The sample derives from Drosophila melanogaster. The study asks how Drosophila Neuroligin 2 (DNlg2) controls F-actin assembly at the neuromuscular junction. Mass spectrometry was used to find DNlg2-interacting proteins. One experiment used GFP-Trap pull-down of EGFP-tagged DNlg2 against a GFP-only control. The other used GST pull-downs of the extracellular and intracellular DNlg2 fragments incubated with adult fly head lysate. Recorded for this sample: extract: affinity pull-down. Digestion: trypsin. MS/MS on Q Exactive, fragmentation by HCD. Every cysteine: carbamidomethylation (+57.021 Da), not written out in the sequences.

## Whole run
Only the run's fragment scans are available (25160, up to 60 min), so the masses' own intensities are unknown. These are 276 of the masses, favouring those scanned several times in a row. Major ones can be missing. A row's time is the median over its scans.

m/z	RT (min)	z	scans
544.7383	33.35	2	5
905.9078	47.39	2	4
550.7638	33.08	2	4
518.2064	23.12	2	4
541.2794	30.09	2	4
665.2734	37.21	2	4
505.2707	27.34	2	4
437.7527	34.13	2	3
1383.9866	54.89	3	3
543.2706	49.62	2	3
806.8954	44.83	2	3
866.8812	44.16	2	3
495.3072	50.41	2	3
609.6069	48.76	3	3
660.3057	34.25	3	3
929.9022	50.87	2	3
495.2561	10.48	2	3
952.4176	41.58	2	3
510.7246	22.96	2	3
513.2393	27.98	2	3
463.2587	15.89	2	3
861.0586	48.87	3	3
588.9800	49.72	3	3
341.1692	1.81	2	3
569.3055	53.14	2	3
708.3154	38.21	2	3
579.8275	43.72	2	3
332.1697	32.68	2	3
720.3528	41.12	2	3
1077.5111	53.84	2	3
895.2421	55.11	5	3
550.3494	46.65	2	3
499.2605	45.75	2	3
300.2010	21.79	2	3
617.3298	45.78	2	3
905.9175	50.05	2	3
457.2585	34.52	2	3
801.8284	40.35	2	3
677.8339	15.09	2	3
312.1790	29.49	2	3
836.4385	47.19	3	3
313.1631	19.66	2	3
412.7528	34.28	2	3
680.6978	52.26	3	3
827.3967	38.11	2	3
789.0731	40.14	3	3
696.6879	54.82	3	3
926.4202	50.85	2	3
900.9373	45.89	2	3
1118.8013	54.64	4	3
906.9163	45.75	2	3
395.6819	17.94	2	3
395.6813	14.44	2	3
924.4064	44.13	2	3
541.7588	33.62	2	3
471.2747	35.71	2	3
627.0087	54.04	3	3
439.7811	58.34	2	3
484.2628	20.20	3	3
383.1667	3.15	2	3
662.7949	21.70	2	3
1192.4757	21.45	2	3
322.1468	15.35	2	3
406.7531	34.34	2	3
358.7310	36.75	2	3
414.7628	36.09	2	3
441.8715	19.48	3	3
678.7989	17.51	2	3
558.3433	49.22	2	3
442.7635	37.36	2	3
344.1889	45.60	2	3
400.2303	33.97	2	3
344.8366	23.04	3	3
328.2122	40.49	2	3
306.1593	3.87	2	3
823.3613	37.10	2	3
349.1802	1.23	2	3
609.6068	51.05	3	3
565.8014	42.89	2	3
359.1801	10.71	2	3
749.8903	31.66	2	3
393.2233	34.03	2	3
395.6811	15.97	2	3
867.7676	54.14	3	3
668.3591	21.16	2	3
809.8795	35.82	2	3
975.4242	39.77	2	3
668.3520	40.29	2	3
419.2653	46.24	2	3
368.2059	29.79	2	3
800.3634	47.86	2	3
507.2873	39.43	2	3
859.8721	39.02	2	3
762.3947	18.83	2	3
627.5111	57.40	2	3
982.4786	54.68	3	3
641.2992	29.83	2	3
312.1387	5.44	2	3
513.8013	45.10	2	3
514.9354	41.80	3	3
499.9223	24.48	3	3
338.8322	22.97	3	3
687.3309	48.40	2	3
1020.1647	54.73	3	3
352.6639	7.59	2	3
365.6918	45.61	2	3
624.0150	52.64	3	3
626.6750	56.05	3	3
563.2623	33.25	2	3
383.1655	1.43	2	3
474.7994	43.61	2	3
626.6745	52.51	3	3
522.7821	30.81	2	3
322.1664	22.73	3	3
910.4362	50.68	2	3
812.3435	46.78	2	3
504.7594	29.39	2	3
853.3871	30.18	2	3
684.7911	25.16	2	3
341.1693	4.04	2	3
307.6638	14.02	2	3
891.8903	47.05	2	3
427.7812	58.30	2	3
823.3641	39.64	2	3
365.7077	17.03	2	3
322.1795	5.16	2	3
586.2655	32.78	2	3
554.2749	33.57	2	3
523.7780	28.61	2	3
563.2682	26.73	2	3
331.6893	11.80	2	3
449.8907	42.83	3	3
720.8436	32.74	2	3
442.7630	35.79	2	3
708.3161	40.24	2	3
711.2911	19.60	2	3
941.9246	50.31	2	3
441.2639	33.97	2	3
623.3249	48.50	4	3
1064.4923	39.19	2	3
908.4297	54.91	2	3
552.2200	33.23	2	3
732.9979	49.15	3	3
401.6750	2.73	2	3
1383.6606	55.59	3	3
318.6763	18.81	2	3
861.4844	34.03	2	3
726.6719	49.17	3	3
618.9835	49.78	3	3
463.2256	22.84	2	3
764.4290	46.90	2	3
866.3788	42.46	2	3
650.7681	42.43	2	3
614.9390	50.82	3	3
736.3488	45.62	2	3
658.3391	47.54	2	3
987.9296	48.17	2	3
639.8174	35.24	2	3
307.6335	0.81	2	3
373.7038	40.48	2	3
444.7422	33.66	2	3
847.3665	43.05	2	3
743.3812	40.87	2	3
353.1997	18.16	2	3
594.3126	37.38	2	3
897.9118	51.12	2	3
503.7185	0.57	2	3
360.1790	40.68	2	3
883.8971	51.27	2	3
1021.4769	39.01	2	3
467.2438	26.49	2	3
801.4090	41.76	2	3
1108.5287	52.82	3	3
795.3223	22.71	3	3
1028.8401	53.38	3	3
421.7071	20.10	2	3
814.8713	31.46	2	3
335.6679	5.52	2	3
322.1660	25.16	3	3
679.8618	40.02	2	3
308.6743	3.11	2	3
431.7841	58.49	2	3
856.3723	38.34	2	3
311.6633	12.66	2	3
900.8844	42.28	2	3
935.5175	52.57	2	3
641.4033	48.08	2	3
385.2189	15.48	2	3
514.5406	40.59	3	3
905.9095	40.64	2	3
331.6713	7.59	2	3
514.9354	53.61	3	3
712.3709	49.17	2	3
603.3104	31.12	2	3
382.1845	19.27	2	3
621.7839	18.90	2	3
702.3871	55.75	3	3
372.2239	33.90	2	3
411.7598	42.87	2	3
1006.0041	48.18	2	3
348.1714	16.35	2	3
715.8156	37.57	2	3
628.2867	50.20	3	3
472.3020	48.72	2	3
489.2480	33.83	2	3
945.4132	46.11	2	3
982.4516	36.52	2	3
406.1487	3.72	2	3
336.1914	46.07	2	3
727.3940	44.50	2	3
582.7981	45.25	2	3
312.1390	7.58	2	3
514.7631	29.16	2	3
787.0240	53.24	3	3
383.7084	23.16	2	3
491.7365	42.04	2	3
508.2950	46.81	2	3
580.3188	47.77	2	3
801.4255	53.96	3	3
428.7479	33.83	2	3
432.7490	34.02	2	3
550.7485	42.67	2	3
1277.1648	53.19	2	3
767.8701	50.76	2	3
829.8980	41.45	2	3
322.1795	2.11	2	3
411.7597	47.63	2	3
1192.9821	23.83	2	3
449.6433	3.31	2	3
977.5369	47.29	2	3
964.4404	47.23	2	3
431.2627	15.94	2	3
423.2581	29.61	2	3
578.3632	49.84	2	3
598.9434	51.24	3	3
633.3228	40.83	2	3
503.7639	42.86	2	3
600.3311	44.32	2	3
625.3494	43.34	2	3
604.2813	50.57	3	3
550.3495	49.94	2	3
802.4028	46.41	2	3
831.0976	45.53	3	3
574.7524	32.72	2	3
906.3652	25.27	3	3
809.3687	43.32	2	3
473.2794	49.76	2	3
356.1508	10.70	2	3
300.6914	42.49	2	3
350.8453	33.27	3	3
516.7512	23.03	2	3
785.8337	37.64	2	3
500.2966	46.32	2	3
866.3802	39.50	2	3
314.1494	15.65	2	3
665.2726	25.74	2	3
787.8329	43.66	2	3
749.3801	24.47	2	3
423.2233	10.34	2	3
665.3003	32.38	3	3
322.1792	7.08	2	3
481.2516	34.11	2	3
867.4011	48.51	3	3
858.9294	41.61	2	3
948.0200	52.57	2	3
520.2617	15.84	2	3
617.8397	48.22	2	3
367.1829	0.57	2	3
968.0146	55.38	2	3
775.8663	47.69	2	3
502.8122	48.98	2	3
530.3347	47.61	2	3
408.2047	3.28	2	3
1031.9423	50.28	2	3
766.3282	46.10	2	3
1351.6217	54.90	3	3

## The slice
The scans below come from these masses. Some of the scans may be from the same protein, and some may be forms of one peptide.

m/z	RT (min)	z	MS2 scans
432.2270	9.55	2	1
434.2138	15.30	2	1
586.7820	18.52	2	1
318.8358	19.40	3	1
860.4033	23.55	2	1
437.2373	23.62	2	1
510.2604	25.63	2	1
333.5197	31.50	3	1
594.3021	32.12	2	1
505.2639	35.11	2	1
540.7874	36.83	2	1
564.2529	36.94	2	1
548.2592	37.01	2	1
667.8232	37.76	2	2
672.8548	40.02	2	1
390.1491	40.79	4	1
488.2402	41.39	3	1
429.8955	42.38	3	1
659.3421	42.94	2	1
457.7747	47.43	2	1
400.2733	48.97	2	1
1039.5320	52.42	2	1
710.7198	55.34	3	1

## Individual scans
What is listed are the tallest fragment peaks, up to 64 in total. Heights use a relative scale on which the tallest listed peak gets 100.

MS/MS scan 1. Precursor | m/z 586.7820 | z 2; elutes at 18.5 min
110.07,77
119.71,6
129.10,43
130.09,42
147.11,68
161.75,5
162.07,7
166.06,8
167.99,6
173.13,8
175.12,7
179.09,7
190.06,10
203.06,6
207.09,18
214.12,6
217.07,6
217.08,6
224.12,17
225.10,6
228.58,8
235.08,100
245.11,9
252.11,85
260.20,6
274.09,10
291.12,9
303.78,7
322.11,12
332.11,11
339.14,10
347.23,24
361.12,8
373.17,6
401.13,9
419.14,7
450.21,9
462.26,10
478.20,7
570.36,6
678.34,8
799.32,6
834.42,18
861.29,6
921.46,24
Likeliest peptide: NHSGVSEDSLK 99%
From: Spectrin alpha chain (alpha-Spec, P13395)
Fragment assignments:
235.08  b2-NH3
252.11  b2
110.07  imm(H)
147.11  y1
129.10  y1-H2O
130.09  y1-NH3
347.23  y3
921.46  y9
834.42  y8
207.09  internal-HS-H2O
224.12  a2
322.11  b3-NH3
332.11  internal-SED
462.26  y4
339.14  b3
678.34  y6
478.20  b5-NH3
419.14  internal-SEDS
373.17  internal-GVSE
260.20  y2
225.10  internal-HS
203.06  internal-DS
217.08  internal-SE

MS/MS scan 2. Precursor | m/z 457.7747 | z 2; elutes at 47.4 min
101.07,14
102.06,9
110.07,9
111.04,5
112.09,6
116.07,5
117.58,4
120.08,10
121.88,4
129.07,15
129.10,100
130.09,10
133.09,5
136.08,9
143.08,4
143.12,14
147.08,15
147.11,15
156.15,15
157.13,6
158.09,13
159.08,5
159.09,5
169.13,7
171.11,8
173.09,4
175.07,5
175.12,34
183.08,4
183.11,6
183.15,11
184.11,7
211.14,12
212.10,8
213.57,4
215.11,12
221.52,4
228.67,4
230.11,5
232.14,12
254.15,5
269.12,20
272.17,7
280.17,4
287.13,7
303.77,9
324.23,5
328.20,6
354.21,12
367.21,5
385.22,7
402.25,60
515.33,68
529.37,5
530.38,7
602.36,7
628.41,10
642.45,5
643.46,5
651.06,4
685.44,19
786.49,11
Likeliest peptide: GATGILGLGR 99%
From: GH08978p (Dmel\CG10126, Q86PF4)
Fragment assignments:
515.33  y5
402.25  y4
175.12  y1
269.12  b4-H2O
685.44  y7
129.07  b2
101.07  a2
143.12  internal-GI-CO
158.09  y1-NH3
215.11  y2-NH3
232.14  y2
786.49  y8
628.41  y6
212.10  b3-H2O
171.11  internal-GI
287.13  b4
385.22  y4-NH3
112.09  imm(R-NH3)
328.20  y3-NH3
230.11  b3
159.08  internal-TG
173.09  internal-AT

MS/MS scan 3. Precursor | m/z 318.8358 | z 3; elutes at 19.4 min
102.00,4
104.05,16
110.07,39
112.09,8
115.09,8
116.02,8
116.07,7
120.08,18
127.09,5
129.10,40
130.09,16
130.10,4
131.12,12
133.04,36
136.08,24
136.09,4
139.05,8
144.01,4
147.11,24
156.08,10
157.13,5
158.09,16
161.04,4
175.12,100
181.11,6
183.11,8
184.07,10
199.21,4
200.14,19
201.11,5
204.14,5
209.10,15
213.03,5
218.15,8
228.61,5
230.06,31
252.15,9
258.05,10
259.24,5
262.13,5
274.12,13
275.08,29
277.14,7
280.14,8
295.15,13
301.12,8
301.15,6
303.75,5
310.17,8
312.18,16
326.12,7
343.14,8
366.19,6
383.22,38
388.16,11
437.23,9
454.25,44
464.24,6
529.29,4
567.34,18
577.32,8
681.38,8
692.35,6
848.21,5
Likeliest peptide: ICNLAAHR 99%
From: Spectrin alpha chain (alpha-Spec, P13395)
Fragment assignments:
175.12  y1
454.25  y4
110.07  imm(H)
383.22  y3
133.04  imm(C(cam))
567.34  y5
158.09  y1-NH3
312.18  y2
295.15  y2-NH3
274.12  b2
388.16  b3
437.23  y4-NH3
681.38  y6
280.14  internal-AAH
112.09  imm(R-NH3)
366.19  y3-NH3

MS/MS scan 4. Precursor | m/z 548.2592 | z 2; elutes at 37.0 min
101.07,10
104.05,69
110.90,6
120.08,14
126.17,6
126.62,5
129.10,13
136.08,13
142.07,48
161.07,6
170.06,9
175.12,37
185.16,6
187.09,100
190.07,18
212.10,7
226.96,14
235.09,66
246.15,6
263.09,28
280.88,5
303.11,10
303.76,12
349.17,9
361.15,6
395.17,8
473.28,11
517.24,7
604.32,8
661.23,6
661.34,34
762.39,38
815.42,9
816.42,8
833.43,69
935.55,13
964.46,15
Likeliest peptide: MMATGMNIAR 99%
From: Pyruvate kinase (Pyk, O62619)
Fragment assignments:
104.05  imm(M)
833.43  y8
235.09  a2
762.39  y7
175.12  y1
661.34  y6
263.09  b2
964.46  y9
473.28  y4
303.11  internal-GMN
815.42  y8-H2O
604.32  y5
246.15  y2
361.15  internal-MATG

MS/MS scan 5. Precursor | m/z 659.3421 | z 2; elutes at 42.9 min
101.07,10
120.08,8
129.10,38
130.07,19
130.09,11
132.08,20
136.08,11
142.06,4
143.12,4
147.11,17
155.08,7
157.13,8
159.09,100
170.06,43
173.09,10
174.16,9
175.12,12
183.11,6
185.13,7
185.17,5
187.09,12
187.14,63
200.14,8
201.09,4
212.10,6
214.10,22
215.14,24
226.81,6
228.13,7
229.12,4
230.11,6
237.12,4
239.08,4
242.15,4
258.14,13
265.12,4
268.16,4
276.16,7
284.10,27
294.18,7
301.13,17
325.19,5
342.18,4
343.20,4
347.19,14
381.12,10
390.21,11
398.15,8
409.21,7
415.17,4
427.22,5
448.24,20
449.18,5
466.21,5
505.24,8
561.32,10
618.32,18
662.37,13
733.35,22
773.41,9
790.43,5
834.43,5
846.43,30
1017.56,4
Likeliest peptide: WNNLQTLTAEK 99%
From: Spectrin alpha chain (alpha-Spec, P13395)
Fragment assignments:
159.09  imm(W)
129.10  y1-H2O
284.10  b2-NH3
448.24  y4
147.11  y1
301.13  b2
347.19  y3
258.14  y2-H2O
662.37  y6
130.09  y1-NH3
101.07  imm(Q)
561.32  y5
773.41  y7-NH3
398.15  b3-NH3
276.16  y2
325.19  internal-LQT-H2O
790.43  y7
415.17  b3
1017.56  y9
343.20  internal-LQT
342.18  internal-NNL

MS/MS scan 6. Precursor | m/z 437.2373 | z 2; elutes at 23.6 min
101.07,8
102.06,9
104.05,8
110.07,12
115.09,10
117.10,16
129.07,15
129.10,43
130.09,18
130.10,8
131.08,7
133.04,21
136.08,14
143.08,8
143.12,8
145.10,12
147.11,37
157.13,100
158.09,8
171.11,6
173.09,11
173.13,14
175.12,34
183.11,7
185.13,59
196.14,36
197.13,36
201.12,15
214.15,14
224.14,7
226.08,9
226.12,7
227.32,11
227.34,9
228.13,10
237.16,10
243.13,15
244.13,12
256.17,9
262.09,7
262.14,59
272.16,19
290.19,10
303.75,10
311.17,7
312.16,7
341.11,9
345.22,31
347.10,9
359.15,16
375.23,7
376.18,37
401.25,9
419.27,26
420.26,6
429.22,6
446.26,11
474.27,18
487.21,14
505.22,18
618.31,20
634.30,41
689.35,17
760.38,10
Likeliest peptide: LAALENDK 99%
From: Spectrin alpha chain (alpha-Spec, P13395)
Fragment assignments:
157.13  a2
185.13  b2
262.14  y2
129.10  y1-H2O
376.18  y3
147.11  y1
618.31  y5
505.22  y4
130.09  y1-NH3
689.35  y6
359.15  y3-NH3
487.21  y4-H2O
244.13  y2-H2O
760.38  y7
256.17  b3
102.06  imm(E)

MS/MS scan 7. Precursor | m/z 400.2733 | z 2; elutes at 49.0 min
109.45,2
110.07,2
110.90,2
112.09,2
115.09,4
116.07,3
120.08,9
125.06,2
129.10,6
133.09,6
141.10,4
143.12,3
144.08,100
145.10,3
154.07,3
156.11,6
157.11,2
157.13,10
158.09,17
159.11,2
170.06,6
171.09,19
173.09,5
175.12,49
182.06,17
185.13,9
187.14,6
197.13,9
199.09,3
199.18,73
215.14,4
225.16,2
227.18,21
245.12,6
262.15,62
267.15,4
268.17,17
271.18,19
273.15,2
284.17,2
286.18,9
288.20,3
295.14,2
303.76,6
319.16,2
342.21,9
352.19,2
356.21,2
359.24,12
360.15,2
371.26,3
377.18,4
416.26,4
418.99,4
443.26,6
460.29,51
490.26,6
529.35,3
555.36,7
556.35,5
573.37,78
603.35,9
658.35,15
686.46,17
Likeliest peptide: LLITAIR 99%
From: Pyruvate carboxylase (Pcb, Q0E9E2)
Fragment assignments:
573.37  y5
199.18  a2
460.29  y4
175.12  y1
227.18  b2
271.18  y2-NH3
158.09  y1-NH3
686.46  y6
268.17  internal-ITA-H2O
359.24  y3
157.13  internal-AI-CO
197.13  internal-IT-H2O
286.18  internal-ITA
342.21  y3-NH3
185.13  internal-AI
555.36  y5-H2O
187.14  internal-IT-CO
443.26  y4-NH3
173.09  internal-TA
215.14  internal-IT
145.10  internal-TA-CO
288.20  y2
112.09  imm(R-NH3)
157.11  y1-H2O

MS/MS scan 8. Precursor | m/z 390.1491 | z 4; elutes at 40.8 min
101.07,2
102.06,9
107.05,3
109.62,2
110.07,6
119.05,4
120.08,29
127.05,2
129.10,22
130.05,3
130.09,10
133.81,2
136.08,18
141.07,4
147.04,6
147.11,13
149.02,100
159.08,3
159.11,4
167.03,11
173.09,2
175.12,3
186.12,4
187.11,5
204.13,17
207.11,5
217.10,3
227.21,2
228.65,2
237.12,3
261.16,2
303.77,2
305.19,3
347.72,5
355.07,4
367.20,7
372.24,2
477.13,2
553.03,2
Likeliest peptide: unknown

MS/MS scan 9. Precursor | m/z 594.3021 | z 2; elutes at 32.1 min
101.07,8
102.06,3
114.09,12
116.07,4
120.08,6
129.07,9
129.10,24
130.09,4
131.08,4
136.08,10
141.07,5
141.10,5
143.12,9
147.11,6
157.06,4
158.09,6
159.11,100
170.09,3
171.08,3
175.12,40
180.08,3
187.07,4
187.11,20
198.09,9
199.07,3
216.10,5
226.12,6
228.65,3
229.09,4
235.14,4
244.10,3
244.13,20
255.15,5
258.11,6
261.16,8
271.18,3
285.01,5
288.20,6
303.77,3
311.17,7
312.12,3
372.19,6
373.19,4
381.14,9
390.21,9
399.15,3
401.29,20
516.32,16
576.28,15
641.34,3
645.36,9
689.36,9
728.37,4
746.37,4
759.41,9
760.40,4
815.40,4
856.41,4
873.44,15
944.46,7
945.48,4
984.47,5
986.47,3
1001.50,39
Likeliest peptide: SVGANNEDLIR 99%
From: Protein-L-isoaspartate(D-aspartate) O-methyltransferase (Pcmt, Q27869)
Fragment assignments:
159.11  a2
175.12  y1
1001.50  y9
401.29  y3
187.11  b2
244.13  b3
516.32  y4
873.44  y7
645.36  y5
129.07  internal-GA
759.41  y6
101.07  internal-GA-CO
288.20  y2
158.09  y1-NH3
226.12  b3-H2O
984.47  y9-NH3
856.41  y7-NH3
229.09  internal-NN
102.06  imm(E)
271.18  y2-NH3

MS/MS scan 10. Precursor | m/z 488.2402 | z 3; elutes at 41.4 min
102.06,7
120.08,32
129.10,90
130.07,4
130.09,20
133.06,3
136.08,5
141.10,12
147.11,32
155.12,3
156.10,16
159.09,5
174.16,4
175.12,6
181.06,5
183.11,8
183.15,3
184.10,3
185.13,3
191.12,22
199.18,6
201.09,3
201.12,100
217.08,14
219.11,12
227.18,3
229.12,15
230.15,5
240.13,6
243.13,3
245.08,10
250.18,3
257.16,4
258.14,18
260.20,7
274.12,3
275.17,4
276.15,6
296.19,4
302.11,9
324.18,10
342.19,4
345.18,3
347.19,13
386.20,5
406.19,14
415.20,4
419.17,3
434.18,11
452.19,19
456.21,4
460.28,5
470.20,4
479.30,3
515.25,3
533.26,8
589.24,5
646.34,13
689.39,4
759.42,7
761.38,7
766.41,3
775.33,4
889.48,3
Likeliest peptide: DIDETKDWIAEK 99%
From: Spectrin alpha chain (alpha-Spec, P13395)
Fragment assignments:
201.12  a2
129.10  y1-H2O
147.11  y1
130.09  y1-NH3
258.14  y2-H2O
229.12  b2
347.19  y3
761.38  y6
102.06  imm(E)
276.15  y2
460.28  y4
159.09  imm(W)
130.07  y2-NH3++
415.20  internal-DWI
345.18  internal-TKD
889.48  y7

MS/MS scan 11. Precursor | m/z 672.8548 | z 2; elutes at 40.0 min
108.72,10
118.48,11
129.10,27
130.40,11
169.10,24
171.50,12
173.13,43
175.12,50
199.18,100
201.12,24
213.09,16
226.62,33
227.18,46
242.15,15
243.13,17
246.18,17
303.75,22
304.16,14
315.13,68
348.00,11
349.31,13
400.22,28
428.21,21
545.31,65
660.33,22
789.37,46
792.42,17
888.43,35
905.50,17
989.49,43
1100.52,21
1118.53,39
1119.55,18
Likeliest peptide: ILETVEDIQER 99%
From: Spectrin alpha chain (alpha-Spec, P13395)
Fragment assignments:
199.18  a2
545.31  y4
175.12  y1
789.37  y6
227.18  b2
989.49  y8
173.13  internal-TV-CO
1118.53  y9
888.43  y7
201.12  internal-TV
660.33  y5
1100.52  y9-H2O
243.13  internal-LE
242.15  internal-IQ
304.16  y2

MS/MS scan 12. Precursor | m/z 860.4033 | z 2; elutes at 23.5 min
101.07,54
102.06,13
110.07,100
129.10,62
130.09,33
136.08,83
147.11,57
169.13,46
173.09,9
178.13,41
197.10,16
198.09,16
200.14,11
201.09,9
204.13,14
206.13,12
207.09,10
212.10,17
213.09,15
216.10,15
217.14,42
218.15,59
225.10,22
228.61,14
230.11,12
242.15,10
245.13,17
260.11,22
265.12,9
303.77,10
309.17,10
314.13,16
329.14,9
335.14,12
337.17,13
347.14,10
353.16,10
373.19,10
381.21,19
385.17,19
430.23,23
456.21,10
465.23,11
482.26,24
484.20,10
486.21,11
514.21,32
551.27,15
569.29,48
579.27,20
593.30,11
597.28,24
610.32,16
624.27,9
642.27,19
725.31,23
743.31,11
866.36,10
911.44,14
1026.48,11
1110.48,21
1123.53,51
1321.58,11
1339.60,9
Likeliest peptide: LMQSHPDTAEQTYAK 99%
From: Spectrin alpha chain (alpha-Spec, P13395)
Fragment assignments:
110.07  imm(H)
136.08  imm(Y)
129.10  y1-H2O
218.15  y2
147.11  y1
101.07  imm(Q)
1123.53  y10
569.29  a5
217.14  a2
130.09  y1-NH3
514.21  internal-PDTAE
482.26  y4
597.28  b5
260.11  internal-MQ
225.10  internal-SH
1110.48  b10
579.27  b5-H2O
381.21  y3
385.17  internal-PDTA
642.27  internal-PDTAEQ
245.13  b2
212.10  internal-QT-H2O
314.13  internal-PDT
198.09  internal-QS-H2O
197.10  internal-SH-CO
610.32  y5
216.10  internal-QS
213.09  internal-PD
911.44  y8
102.06  imm(E)
335.14  internal-QSH-H2O
230.11  internal-QT
465.23  y4-NH3
200.14  y2-H2O
1321.58  b12-H2O
1026.48  y9
593.30  y5-NH3
743.31  b13-NH3++
207.09  internal-SH-H2O
373.19  b3
347.14  internal-MQS
353.16  internal-QSH
1339.60  b12
265.12  internal-TY
173.09  internal-TA
201.09  internal-AE

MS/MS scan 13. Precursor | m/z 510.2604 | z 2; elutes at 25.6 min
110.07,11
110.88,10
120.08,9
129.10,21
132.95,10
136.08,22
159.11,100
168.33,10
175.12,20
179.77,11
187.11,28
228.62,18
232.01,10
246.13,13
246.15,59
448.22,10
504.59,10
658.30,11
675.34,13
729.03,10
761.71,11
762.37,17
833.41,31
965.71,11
Likeliest peptide: SVASNLSDAR 99%
From: Secretory 24AB, isoform A (Sec24AB, A1Z813)
Fragment assignments:
159.11  a2
246.15  y2
833.41  y8
187.11  b2
175.12  y1
762.37  y7
675.34  y6
658.30  y6-NH3
448.22  y4

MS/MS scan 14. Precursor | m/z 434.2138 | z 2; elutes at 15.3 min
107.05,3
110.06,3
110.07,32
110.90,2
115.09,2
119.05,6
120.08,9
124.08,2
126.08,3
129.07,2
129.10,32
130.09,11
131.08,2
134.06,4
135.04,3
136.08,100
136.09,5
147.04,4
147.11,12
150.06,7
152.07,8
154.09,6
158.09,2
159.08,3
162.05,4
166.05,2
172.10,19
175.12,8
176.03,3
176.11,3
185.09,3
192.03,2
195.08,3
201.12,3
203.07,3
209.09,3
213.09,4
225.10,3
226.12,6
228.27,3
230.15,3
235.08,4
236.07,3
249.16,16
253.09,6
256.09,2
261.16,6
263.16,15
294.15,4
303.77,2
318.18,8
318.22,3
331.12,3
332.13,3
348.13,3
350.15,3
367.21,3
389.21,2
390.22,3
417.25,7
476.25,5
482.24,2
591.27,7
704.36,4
Likeliest peptide: YLDSAGNK 99%
From: Protein krasavietz (kra, Q9VNE2)
Fragment assignments:
136.08  imm(Y)
129.10  y1-H2O
249.16  a2
147.11  y1
130.09  y1-NH3
318.18  y3
591.27  y6
261.16  y2
476.25  y5
704.36  y7
331.12  internal-DSAG

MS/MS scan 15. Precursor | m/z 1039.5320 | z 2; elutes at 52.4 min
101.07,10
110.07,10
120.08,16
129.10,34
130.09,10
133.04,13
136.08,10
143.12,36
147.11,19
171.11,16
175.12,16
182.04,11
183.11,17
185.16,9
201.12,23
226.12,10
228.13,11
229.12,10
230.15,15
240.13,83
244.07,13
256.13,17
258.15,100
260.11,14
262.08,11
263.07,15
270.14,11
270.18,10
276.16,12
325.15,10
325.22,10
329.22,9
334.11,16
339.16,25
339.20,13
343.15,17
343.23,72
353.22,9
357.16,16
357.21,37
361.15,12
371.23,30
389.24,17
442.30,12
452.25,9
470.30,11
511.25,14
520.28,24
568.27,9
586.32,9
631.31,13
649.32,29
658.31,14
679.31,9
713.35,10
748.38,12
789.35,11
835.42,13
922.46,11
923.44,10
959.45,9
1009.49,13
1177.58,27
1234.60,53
Likeliest peptide: LSGIVCTIGPASSSVEMLEK 99%
From: Pyruvate kinase (Pyk, O62619)
Fragment assignments:
258.15  b3
240.13  b3-H2O
343.23  a4
1234.60  y12
357.21  internal-SGIV
143.12  internal-GI-CO
129.10  y1-H2O
371.23  b4
649.32  y5
1177.58  y11
520.28  y4
201.12  b2
147.11  y1
389.24  y3
256.13  internal-PAS
183.11  b2-H2O
171.11  internal-GI
230.15  a3
260.11  internal-VC
1009.49  y9
835.42  y7
133.04  imm(C(cam))
339.20  internal-IGPA
631.31  y5-H2O
244.07  internal-CT-H2O
442.30  a5
361.15  internal-VCT
276.16  y2
470.30  b5
262.08  internal-CT
922.46  y8
226.12  internal-GPA
130.09  y1-NH3
229.12  internal-VE
270.18  internal-GIV
353.22  b4-H2O

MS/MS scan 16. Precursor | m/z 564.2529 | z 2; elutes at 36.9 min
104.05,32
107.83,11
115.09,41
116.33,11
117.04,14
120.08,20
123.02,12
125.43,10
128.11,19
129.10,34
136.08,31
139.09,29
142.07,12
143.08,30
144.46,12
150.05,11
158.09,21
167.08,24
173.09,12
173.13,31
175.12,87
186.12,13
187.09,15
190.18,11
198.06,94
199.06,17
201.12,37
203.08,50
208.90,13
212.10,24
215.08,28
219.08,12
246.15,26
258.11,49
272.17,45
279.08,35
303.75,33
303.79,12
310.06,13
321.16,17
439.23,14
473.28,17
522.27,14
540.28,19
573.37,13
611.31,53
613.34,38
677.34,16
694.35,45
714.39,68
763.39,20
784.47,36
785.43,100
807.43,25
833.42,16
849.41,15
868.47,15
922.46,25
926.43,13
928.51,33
Compared with scan 4, this peptide measures about 31.99 Da heavier. The peaks in common include scan 4's y1, y2 and y4.
Likeliest peptide: M[Oxidation]MATGM[Oxidation]NIAR 55%; alternatively MM[Oxidation]ATGM[Oxidation]NIAR 45%
Localization is not certain.
From: Pyruvate kinase (Pyk, O62619)
Fragment assignments under the best match:
785.43  y8-CH4SO
175.12  y1
613.34  y6-CH4SO
279.08  b2
104.05  imm(M)
215.08  b2-CH4SO
246.15  y2
158.09  y1-NH3
473.28  y4
677.34  y6
849.41  y8

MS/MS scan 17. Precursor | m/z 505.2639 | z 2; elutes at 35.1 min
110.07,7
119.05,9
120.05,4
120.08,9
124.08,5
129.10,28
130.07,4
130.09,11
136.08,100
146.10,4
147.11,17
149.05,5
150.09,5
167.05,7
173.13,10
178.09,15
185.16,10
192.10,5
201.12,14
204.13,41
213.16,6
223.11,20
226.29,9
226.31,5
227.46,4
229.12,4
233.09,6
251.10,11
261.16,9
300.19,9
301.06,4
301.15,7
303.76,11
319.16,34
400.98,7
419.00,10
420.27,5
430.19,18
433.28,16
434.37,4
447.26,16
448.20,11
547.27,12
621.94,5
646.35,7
Likeliest peptide: YSLVVEN[Deamidated]GK 99%
From: Peroxiredoxin-5 (Prx5, Q960M4)
Fragment assignments:
136.08  imm(Y)
204.13  y2
319.16  y3
129.10  y1-H2O
223.11  a2
430.19  y4-H2O
147.11  y1
201.12  internal-SL
547.27  y5
448.20  y4
251.10  b2
130.09  y1-NH3
173.13  internal-SL-CO
185.16  internal-LV-CO
300.19  internal-SLV
301.15  y3-H2O
646.35  y6
233.09  b2-H2O
213.16  internal-LV
229.12  internal-VE

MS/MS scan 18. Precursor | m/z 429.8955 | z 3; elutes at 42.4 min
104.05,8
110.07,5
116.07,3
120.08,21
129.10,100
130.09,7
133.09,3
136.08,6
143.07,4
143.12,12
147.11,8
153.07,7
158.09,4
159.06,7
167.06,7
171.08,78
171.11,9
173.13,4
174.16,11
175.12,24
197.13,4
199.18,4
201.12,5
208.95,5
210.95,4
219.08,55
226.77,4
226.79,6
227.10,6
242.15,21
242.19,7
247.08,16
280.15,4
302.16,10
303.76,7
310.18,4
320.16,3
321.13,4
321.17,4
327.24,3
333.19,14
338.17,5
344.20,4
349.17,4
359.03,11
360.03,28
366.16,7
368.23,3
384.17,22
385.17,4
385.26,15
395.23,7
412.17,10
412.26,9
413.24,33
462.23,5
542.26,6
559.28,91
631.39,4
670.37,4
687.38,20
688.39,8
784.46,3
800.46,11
Likeliest peptide: DMAGLLKPESAR 99%
From: Pyruvate carboxylase (Pcb, Q0E9E2)
Fragment assignments:
559.28  y5
219.08  a2
175.12  y1
242.15  internal-AGL
687.38  y6
247.08  b2
333.19  y3
800.46  y7
104.05  imm(M)
542.26  y5-NH3
462.23  y4
158.09  y1-NH3
385.17  internal-PESA
344.20  y6++
280.15  y5++

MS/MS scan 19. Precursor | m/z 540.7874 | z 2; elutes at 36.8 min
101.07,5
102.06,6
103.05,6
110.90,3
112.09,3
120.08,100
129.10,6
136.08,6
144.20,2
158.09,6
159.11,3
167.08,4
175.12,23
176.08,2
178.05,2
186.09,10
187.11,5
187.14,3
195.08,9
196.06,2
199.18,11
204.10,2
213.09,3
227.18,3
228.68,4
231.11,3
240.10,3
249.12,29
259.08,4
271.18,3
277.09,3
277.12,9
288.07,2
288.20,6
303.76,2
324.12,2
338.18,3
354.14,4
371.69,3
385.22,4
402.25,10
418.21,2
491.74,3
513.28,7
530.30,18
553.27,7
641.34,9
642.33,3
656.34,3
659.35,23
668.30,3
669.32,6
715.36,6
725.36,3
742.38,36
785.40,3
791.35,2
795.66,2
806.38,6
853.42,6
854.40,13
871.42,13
Likeliest peptide: ILSVDTNYR 90%
From: Arylalkylamine N-acetyltransferase 1 (speck, Q94521)
Fragment assignments:
175.12  y1
854.40  y7
199.18  a2
553.27  y4
158.09  y1-NH3
136.08  imm(Y)
668.30  y5
112.09  imm(R-NH3)
338.18  y2
227.18  b2

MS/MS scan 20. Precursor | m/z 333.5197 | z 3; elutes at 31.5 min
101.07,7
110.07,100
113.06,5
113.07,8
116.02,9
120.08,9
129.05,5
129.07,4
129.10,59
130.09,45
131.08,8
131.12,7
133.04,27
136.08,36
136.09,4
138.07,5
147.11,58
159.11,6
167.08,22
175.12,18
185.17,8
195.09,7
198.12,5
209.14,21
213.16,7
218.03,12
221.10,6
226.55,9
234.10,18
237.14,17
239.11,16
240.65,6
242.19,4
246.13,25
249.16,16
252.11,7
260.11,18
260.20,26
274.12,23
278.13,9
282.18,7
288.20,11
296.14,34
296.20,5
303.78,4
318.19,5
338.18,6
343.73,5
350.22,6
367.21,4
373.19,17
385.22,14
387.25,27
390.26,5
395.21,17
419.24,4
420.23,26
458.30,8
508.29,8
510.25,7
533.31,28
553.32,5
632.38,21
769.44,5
Likeliest peptide: AGTHVLCIK 99%
From: Pyruvate carboxylase (Pcb, Q0E9E2)
Fragment assignments:
110.07  imm(H)
129.10  y1-H2O
147.11  y1
130.09  y1-NH3
296.14  internal-GTH
533.31  y4
133.04  imm(C(cam))
260.20  y2
420.23  y3
632.38  y5
395.21  internal-GTHV
373.19  internal-VLC
385.22  y6++
278.13  internal-GTH-H2O
510.25  internal-HVLC
101.07  a2
338.18  internal-THV
350.22  internal-HVL
769.44  y6
129.07  b2
242.19  y2-H2O

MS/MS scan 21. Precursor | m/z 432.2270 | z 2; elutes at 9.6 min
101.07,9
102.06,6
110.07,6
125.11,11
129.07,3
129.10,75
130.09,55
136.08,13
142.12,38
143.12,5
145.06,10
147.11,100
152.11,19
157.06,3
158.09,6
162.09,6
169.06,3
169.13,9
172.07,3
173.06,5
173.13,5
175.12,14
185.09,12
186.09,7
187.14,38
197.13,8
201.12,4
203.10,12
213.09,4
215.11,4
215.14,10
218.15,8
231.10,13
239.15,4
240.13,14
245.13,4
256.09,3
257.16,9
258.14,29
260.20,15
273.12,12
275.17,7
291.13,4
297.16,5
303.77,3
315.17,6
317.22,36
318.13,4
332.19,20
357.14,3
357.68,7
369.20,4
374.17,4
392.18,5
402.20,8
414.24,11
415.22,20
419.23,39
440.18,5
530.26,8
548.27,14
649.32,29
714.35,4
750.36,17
Likeliest peptide: LTTESGQK 99%
From: Spectrin alpha chain (alpha-Spec, P13395)
Fragment assignments:
147.11  y1
129.10  y1-H2O
130.09  y1-NH3
419.23  y4
187.14  a2
649.32  y6
258.14  y2-NH3
332.19  y3
750.36  y7
548.27  y5
231.10  internal-TE
203.10  internal-TT
273.12  internal-SGQ
185.09  internal-TT-H2O
215.14  b2
145.06  internal-SG
101.07  imm(Q)
257.16  y2-H2O
197.13  b2-H2O
402.20  y4-NH3
530.26  y5-H2O
275.17  y2
186.09  internal-GQ
158.09  internal-GQ-CO
315.17  y3-NH3
102.06  imm(E)
318.13  internal-TES
213.09  internal-TE-H2O

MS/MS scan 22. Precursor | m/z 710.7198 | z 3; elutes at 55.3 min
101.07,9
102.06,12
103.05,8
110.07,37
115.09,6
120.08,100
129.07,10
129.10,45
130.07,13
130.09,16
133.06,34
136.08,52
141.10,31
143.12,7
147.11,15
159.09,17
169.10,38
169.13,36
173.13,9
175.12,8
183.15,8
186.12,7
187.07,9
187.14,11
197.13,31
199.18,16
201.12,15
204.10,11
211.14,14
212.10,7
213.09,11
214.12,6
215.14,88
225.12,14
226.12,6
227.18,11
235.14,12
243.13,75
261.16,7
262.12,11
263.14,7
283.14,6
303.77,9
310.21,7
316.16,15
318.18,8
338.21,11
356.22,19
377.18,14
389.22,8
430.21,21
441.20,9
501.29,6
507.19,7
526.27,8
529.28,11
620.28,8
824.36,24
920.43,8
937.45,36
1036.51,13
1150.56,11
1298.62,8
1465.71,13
Likeliest peptide: no peptide assigned

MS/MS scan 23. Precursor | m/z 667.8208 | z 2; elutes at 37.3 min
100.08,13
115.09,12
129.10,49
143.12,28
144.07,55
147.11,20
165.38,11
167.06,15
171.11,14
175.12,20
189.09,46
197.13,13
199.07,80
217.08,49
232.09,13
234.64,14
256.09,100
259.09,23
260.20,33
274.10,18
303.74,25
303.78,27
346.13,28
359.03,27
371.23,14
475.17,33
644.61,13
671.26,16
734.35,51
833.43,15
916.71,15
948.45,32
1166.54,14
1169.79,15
Likeliest peptide: DTGLDVSEEEIK 99%
From: GH08978p (Dmel\CG10126, Q86PF4)
Fragment assignments:
256.09  b3-H2O
199.07  b2-H2O
734.35  y6
217.08  b2
129.10  y1-H2O
189.09  a2
475.17  internal-SEEE
260.20  y2
948.45  y8
143.12  internal-GL-CO
346.13  internal-SEE
259.09  internal-EE
147.11  y1
274.10  b3
833.43  y7
371.23  y3-H2O
171.11  internal-GL

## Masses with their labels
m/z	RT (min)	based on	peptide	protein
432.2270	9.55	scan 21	LTTESGQK	alpha-Spec
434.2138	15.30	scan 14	YLDSAGNK	kra
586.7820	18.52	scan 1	NHSGVSEDSLK	alpha-Spec
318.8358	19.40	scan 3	ICNLAAHR	alpha-Spec
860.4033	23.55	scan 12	LMQSHPDTAEQTYAK	alpha-Spec
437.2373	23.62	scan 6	LAALENDK	alpha-Spec
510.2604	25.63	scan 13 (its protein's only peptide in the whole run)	SVASNLSDAR	Sec24AB (rests on one peptide)
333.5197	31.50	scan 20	AGTHVLCIK	Pcb
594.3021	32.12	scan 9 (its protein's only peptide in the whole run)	SVGANNEDLIR	Pcmt (rests on one peptide)
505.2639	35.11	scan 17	YSLVVEN[Deamidated]GK	Prx5
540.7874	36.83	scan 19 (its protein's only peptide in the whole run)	ILSVDTNYR	speck (rests on one peptide)
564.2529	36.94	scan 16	M[Oxidation]MATGM[Oxidation]NIAR (site uncertain)	Pyk
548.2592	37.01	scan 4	MMATGMNIAR	Pyk
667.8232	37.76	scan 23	DTGLDVSEEEIK	GH08978p (Q86PF4)
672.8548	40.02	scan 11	ILETVEDIQER	alpha-Spec
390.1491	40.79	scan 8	unlabelled	-
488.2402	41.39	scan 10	DIDETKDWIAEK	alpha-Spec
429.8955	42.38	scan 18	DMAGLLKPESAR	Pcb
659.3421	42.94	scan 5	WNNLQTLTAEK	alpha-Spec
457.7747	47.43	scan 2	GATGILGLGR	GH08978p (Q86PF4)
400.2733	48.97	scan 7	LLITAIR	Pcb
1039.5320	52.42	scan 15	LSGIVCTIGPASSSVEMLEK	Pyk
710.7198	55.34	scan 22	unlabelled	-

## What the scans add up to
- Scans 1, 3, 5, 6, 10, 11, 12 and 21: 8 peptides of Spectrin alpha chain (alpha-Spec, P13395). These scans cover residues 11-21, 422-429, 445-452, 1163-1173, 1189-1200, 1247-1261, 1697-1704 and 2258-2268 of its 2415 residues.
- Scans 2 and 23: 2 peptides of GH08978p (Dmel\CG10126, Q86PF4). These scans cover residues 55-64 and 88-99 of its 227 residues.
- Scans 4, 15 and 16: 2 peptides of Pyruvate kinase (Pyk, O62619). These scans cover residues 47-76 of its 533 residues.
- Scans 7, 18 and 20: 3 peptides of Pyruvate carboxylase (Pcb, Q0E9E2). These scans cover residues 752-779 of its 1197 residues.